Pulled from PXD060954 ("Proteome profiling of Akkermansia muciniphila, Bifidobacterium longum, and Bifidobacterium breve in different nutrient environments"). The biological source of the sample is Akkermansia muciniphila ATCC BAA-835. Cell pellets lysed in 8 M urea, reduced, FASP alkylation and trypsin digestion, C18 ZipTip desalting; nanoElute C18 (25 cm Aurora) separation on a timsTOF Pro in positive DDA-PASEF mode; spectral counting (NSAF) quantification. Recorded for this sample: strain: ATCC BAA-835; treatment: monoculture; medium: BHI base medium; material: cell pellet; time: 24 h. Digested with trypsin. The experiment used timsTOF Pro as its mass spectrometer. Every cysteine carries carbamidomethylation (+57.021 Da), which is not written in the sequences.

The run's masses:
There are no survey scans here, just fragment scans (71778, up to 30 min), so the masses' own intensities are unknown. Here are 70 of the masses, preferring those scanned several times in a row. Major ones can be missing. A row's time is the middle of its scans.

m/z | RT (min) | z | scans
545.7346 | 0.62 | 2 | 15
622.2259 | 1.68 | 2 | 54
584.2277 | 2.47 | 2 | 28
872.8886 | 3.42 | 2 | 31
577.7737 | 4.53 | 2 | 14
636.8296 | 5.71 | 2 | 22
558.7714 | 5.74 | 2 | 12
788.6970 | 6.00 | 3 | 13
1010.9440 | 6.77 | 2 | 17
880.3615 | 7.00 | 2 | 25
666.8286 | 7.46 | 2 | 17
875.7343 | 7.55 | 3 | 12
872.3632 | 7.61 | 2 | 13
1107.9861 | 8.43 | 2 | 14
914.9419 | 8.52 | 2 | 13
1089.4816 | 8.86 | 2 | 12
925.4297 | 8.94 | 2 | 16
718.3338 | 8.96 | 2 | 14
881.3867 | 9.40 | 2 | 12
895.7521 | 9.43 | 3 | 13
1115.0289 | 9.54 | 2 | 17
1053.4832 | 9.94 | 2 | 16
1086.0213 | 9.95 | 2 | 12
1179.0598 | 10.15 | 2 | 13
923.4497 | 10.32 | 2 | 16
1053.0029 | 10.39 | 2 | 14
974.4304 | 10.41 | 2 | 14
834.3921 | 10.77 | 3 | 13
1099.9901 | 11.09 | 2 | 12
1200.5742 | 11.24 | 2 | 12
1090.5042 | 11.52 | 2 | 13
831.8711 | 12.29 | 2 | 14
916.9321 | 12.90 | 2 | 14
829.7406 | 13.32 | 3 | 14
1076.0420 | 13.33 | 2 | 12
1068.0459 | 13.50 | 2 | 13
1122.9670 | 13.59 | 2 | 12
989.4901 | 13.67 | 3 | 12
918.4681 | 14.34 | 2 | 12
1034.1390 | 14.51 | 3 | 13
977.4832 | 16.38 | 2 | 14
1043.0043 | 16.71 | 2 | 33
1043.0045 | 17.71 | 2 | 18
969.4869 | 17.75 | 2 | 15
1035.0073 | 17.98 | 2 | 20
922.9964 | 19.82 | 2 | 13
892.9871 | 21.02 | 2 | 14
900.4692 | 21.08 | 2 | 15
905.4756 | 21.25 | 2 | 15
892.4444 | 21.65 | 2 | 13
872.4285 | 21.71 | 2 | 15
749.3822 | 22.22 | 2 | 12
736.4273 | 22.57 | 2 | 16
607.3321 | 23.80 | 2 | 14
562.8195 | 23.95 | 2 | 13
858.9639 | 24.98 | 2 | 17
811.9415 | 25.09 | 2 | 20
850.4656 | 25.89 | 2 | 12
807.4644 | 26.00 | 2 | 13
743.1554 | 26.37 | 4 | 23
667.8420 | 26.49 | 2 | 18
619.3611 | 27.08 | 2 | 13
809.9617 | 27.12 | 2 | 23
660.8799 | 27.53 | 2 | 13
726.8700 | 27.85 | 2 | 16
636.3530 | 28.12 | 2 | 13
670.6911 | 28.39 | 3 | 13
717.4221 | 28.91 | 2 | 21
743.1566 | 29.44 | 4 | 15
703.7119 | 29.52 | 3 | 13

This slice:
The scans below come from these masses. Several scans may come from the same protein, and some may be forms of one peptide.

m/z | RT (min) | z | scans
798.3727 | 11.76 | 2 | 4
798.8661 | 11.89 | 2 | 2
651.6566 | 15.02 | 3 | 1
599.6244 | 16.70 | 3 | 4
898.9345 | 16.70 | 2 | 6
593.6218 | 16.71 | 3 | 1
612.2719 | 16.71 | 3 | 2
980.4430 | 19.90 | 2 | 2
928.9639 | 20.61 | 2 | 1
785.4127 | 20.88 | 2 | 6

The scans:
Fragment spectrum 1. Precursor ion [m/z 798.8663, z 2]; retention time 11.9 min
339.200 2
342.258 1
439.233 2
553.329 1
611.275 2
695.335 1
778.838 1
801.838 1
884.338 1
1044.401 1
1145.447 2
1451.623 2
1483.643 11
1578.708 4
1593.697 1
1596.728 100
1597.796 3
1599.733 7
Candidate sequences:
#1 IPIQTCGTN[Deamidated]GDYTR: 85%
Interpreted peaks: 553.329 [b5]; 611.275 [y5]; 1044.401 [y9]; 1145.447 [y10]; 1483.643 [y13]; 1596.728 [parent]

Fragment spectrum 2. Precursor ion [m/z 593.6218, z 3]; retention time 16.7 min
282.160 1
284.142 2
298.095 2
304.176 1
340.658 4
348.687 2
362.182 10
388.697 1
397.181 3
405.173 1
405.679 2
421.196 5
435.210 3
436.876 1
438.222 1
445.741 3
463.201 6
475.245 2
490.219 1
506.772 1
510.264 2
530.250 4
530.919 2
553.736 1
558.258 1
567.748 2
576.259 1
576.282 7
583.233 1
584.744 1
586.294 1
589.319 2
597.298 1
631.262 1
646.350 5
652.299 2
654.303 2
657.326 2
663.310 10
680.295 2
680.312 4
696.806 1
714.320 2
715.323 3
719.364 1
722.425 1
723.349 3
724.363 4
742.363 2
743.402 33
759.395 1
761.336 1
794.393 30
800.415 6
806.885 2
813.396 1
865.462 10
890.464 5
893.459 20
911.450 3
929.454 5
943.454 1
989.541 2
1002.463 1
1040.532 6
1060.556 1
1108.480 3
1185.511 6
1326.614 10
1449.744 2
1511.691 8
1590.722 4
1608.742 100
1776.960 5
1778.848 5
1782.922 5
Candidate sequences:
#1 GLPWHCVELT[Dehydrated]EEQAK: 45%
#2 GLPWHCVELTE[Dehydrated]EQAK: 35%
#3 GLPWHCVELTEE[Dehydrated]QAK: 5%
Positional isomers that this scan does not fully resolve.
Interpreted peaks (first sequence): 421.196 [internal PWH]; 475.245 [y4]; 490.219 [b8 2+]; 654.303 [y11-H2O 2+]; 663.310 [y11 2+]; 680.295 [internal PWHCV]; 800.415 [y7]; 911.450 [y8-H2O]; 929.454 [y8]; 1511.691 [y12]; 1590.722 [y13-H2O]; 1608.742 [y13]; 1778.848 [parent]

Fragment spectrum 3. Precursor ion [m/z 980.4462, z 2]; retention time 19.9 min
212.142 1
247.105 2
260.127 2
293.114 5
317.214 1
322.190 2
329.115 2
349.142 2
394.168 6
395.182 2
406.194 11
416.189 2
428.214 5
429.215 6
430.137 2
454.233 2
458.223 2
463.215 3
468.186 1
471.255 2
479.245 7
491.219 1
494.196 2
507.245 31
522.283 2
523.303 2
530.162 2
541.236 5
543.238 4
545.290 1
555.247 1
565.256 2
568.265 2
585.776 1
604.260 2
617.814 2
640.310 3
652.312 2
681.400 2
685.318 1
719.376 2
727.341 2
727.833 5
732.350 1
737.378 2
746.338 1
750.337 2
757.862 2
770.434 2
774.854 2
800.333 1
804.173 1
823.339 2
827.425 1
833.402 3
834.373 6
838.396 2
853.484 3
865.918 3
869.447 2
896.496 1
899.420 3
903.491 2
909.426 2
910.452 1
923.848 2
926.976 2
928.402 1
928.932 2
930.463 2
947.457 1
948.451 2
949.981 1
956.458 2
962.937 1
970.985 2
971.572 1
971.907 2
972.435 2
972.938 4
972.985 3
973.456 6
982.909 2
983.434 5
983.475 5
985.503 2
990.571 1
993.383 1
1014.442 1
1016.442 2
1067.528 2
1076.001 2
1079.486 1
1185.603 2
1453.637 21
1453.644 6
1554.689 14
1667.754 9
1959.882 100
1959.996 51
Candidate sequences:
#1 YELTPDQVDCVVFCSK: 98%
Interpreted peaks: 293.114 [b2]; 394.168 [y3]; 406.194 [b3]; 479.245 [a4]; 507.245 [b4]; 541.236 [y4]; 640.310 [y5]; 899.420 [y7]; 1014.442 [y8]; 1453.644 [y12]; 1554.689 [y13]; 1667.754 [y14]; 1959.882 [parent]

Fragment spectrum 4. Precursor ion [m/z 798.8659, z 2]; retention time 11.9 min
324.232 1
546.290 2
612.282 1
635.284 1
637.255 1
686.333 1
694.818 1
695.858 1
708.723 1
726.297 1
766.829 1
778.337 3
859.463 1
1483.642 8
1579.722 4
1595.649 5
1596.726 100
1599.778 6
Candidate sequences:
#1 IPIQTCGTN[Deamidated]GDYTR: 40%
Interpreted peaks: 324.232 [b3]; 637.255 [y11 2+]; 726.297 [y6]; 1483.642 [y13]; 1596.726 [parent]

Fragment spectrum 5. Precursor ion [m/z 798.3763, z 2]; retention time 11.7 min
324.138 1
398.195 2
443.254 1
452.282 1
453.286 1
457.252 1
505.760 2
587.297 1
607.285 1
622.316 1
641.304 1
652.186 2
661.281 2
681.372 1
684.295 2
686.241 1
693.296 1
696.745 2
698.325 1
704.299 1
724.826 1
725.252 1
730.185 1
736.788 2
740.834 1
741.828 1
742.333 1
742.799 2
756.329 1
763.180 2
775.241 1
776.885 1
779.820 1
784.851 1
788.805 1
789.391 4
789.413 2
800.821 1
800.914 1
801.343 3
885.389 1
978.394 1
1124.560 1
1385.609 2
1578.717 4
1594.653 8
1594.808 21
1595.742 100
Candidate sequences:
#1 IPIQTCGTNGDYTR: 60%
Interpreted peaks: 452.282 [b4]; 684.295 [y12-H2O 2+]; 693.296 [y12 2+]; 741.828 [y13 2+]; 742.333 [y13 2+ iso1]; 1385.609 [y12]; 1595.742 [parent]

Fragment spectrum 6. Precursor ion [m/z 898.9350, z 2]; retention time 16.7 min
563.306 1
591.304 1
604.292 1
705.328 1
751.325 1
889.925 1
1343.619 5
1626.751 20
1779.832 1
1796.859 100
Candidate sequences:
#1 GLPWHCVELTEEQAK: 90%
Interpreted peaks: 563.306 [a5]; 591.304 [b5]; 604.292 [y5]; 705.328 [y6]; 751.325 [b6]; 889.925 [parent-H2O 2+]; 1343.619 [y11]; 1626.751 [y13]; 1796.859 [parent]

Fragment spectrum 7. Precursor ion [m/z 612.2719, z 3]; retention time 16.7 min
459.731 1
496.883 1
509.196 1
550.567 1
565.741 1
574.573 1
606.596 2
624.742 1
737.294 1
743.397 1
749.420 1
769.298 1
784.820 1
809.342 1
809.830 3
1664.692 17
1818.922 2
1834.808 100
Candidate sequences:
#1 GLPWHCVELTEEQAK with a calcium ion in place of two protons (+37.947 Da) (unlocalised): 40%
Interpreted peaks: 509.196 [b8 2+]; 565.741 [b9 2+]; 606.596 [parent-NH3 3+]; 809.342 [b13 2+]; 1664.692 [y13]; 1834.808 [parent]

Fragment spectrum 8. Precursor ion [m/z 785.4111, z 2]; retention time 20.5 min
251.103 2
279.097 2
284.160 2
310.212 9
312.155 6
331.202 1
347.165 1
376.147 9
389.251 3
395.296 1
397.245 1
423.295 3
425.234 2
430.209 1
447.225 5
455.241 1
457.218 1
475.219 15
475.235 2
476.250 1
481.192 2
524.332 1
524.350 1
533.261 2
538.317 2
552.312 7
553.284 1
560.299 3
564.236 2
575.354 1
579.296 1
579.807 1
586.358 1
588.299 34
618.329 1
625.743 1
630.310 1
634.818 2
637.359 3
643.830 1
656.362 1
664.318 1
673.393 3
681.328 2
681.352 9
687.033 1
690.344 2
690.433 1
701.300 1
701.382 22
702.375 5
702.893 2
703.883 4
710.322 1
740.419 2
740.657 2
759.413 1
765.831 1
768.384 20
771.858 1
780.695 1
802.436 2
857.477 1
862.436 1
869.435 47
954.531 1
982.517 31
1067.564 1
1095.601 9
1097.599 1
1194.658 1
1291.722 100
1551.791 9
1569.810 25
Candidate sequences:
#1 YDPVLLTSEYTIR: 99%
Interpreted peaks: 251.103 [a2]; 279.097 [b2]; 310.212 [internal PVL]; 312.155 [internal DPV]; 376.147 [b3]; 389.251 [y3]; 423.295 [internal PVLL]; 447.225 [a4]; 475.219 [b4]; 481.192 [internal TSEY]; 552.312 [y4]; 588.299 [b5]; 637.359 [y11-H2O 2+]; 664.318 [y5-NH3]; 673.393 [a6]; 681.352 [y5]; 701.382 [b6]; 703.883 [y12 2+]; 768.384 [y6]; 802.436 [b7]; 869.435 [y7]; 982.517 [y8]; 1095.601 [y9]; 1194.658 [y10]; 1291.722 [y11]; 1569.810 [parent]

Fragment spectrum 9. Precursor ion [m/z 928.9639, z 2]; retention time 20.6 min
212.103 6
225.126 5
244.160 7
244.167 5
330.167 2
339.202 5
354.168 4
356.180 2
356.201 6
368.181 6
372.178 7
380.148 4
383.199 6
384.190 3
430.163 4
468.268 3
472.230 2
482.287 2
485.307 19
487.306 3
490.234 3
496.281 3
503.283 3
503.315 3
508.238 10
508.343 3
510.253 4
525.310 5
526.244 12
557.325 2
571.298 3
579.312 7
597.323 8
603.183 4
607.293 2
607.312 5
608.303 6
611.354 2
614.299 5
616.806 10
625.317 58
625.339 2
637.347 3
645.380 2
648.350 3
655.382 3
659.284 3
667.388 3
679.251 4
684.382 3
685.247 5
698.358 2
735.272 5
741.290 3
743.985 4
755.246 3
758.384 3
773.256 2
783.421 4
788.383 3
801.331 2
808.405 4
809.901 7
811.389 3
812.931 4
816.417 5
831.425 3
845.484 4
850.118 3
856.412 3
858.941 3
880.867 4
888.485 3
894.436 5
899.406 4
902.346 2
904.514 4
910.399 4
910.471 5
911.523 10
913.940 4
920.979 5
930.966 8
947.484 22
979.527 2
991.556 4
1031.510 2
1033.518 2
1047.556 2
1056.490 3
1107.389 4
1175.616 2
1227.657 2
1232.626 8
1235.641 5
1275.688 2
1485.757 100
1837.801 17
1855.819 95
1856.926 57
Candidate sequences:
#1 EIEPGVPGIDESMATLAK: 60%
Interpreted peaks: 225.126 [b2-H2O]; 354.168 [b3-H2O]; 372.178 [b3]; 485.307 [y5-H2O]; 503.315 [y5]; 508.238 [b5-H2O]; 526.244 [b5]; 597.323 [a6]; 607.312 [b6-H2O]; 608.303 [y12-NH3 2+]; 616.806 [y12 2+]; 625.317 [b6]; 1232.626 [y12]; 1485.757 [y15]; 1856.926 [parent]

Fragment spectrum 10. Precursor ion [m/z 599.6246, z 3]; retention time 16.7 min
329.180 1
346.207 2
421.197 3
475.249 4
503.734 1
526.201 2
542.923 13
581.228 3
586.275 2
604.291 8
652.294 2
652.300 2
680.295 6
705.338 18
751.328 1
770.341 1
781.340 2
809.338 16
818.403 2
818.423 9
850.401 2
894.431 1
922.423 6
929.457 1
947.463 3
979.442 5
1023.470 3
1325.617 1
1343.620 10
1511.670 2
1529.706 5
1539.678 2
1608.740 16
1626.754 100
Same neutral mass as scan 6, at another charge and at about the same time. The peaks in common include that scan's b6, y5, y6, y11 and y13.
Candidate sequences:
#1 GLPWHCVELTEEQAK: 99%
Interpreted peaks: 329.180 [y3-NH3]; 346.207 [y3]; 421.197 [internal PWH]; 475.249 [y4]; 542.923 [y13 3+]; 581.228 [internal PWHC]; 586.275 [y5-H2O]; 604.291 [y5]; 680.295 [internal PWHCV]; 705.338 [y6]; 751.328 [b6]; 809.338 [internal PWHCVE]; 818.423 [y7]; 850.401 [b7]; 929.457 [y8-H2O]; 947.463 [y8]; 979.442 [b8]; 1325.617 [y11-H2O]; 1343.620 [y11]; 1529.706 [y12]; 1608.740 [y13-H2O]; 1626.754 [y13]

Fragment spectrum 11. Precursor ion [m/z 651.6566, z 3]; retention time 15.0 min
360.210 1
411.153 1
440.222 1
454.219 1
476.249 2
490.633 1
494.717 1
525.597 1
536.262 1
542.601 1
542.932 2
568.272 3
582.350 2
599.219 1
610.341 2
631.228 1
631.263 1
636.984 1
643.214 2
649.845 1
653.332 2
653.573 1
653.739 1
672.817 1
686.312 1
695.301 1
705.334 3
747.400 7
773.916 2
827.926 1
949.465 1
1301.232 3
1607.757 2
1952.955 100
Candidate sequences:
#1 RGLPWHCVELTEEQAK: 90%
Interpreted peaks: 454.219 [b7 2+]; 568.272 [b9 2+]; 582.350 [a5]; 610.341 [b5]; 705.334 [y6]; 747.400 [b6]; 1607.757 [b13]; 1952.955 [parent]

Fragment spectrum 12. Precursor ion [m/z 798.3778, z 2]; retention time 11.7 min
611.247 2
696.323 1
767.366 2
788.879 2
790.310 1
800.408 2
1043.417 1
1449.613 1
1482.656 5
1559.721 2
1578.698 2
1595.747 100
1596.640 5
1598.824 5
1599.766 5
Candidate sequences:
#1 IPIQTCGTNGDYTR: 60%
Interpreted peaks: 1043.417 [y9]; 1482.656 [y13]; 1595.747 [parent]

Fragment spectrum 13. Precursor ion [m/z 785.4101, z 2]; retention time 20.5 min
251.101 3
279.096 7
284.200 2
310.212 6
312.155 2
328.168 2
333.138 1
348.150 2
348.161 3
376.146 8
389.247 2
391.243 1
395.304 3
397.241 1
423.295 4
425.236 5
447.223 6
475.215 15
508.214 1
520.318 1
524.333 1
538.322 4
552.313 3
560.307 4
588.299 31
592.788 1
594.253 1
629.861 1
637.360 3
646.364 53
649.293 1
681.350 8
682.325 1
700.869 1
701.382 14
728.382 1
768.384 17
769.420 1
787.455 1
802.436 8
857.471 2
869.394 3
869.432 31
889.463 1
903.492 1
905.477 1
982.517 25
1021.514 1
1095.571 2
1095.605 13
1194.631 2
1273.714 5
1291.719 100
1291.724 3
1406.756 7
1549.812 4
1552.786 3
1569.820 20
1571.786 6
The same precursor as scan 8 and at about the same time. The peaks in common include that scan's y3, y4, y5, y6, y7, y8, y9 and y11.
Candidate sequences:
#1 YDPVLLTSEYTIR: 99%
Interpreted peaks: 251.101 [a2]; 279.096 [b2]; 310.212 [internal PVL]; 312.155 [internal DPV]; 348.161 [a3]; 376.146 [b3]; 389.247 [y3]; 423.295 [internal PVLL]; 425.236 [internal DPVL]; 447.223 [a4]; 475.215 [b4]; 552.313 [y4]; 560.307 [a5]; 588.299 [b5]; 637.360 [y11-H2O 2+]; 646.364 [y11 2+]; 681.350 [y5]; 701.382 [b6]; 768.384 [y6]; 802.436 [b7]; 869.432 [y7]; 889.463 [b8]; 982.517 [y8]; 1095.605 [y9]; 1273.714 [y11-H2O]; 1291.724 [y11]; 1406.756 [y12]

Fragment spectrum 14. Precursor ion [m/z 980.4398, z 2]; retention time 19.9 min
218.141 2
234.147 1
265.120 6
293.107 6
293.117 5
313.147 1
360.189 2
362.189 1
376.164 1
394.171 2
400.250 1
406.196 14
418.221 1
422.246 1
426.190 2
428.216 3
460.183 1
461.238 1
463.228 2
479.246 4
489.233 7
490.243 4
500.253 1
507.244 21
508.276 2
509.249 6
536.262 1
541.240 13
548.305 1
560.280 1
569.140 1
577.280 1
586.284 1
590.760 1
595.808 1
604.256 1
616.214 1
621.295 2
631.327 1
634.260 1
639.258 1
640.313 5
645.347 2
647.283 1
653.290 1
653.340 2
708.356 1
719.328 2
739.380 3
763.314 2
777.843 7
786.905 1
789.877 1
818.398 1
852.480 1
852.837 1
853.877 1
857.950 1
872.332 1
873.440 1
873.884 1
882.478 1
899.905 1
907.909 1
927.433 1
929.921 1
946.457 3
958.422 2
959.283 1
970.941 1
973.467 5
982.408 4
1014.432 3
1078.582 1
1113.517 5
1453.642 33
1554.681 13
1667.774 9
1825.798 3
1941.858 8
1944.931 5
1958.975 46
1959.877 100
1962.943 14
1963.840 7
The same precursor as scan 3 and at about the same time. The peaks in common include scan 3's b4, y3, y4, y5, y8, y12, y13 and y14.
Candidate sequences:
#1 YELTPDQVDCVVFCSK: 99%
Interpreted peaks: 234.147 [y2]; 265.120 [a2]; 293.117 [b2]; 376.164 [y3-H2O]; 394.171 [y3]; 406.196 [b3]; 479.246 [a4]; 489.233 [b4-H2O]; 507.244 [b4]; 541.240 [y4]; 586.284 [b5-H2O]; 621.295 [y10 2+]; 640.313 [y5]; 719.328 [b6]; 739.380 [y6]; 777.843 [y13 2+]; 946.457 [b8]; 1014.432 [y8]; 1113.517 [y9]; 1453.642 [y12]; 1554.681 [y13]; 1667.774 [y14]; 1959.877 [parent]

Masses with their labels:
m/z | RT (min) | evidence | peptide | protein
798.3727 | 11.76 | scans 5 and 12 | IPIQTCGTNGDYTR (uncertain) | DUF1848 domain-containing protein (B2URQ4), if the peptide is right
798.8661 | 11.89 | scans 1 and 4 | IPIQTCGTN[Deamidated]GDYTR | DUF1848 domain-containing protein (B2URQ4)
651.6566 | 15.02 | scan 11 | RGLPWHCVELTEEQAK | Saccharopine dehydrogenase (B2ULU8)
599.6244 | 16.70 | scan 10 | GLPWHCVELTEEQAK | Saccharopine dehydrogenase (B2ULU8)
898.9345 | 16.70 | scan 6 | GLPWHCVELTEEQAK | Saccharopine dehydrogenase (B2ULU8)
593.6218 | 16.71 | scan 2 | GLPWHCVELT[Dehydrated]EEQAK (site uncertain) | Saccharopine dehydrogenase (B2ULU8)
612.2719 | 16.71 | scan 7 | GLPWHCVELTEEQAK and a calcium ion in place of two protons (+37.947 Da), position not fixed by the fragments (only a guess) | Saccharopine dehydrogenase (B2ULU8), if the peptide is right
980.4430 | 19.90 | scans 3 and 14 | YELTPDQVDCVVFCSK | DUF1848 domain-containing protein (B2URQ4)
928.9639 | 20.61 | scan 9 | EIEPGVPGIDESMATLAK (uncertain) | DUF1848 domain-containing protein (B2URQ4), if the peptide is right
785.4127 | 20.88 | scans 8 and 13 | YDPVLLTSEYTIR | DUF1848 domain-containing protein (B2URQ4)

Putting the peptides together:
- Scans 1, 3, 8, 13 and 14: 3 peptides of DUF1848 domain-containing protein (Amuc_1315, B2URQ4). These scans cover residues 42-57, 118-130 and 192-205 of its 304 residues. Scans 4, 5, 9 and 12 may belong here too.
- Scans 2, 6, 10 and 11: 2 peptides of Saccharopine dehydrogenase (Amuc_0148, B2ULU8). These scans cover residues 387-402 of its 409 residues. Scan 7 may belong here too.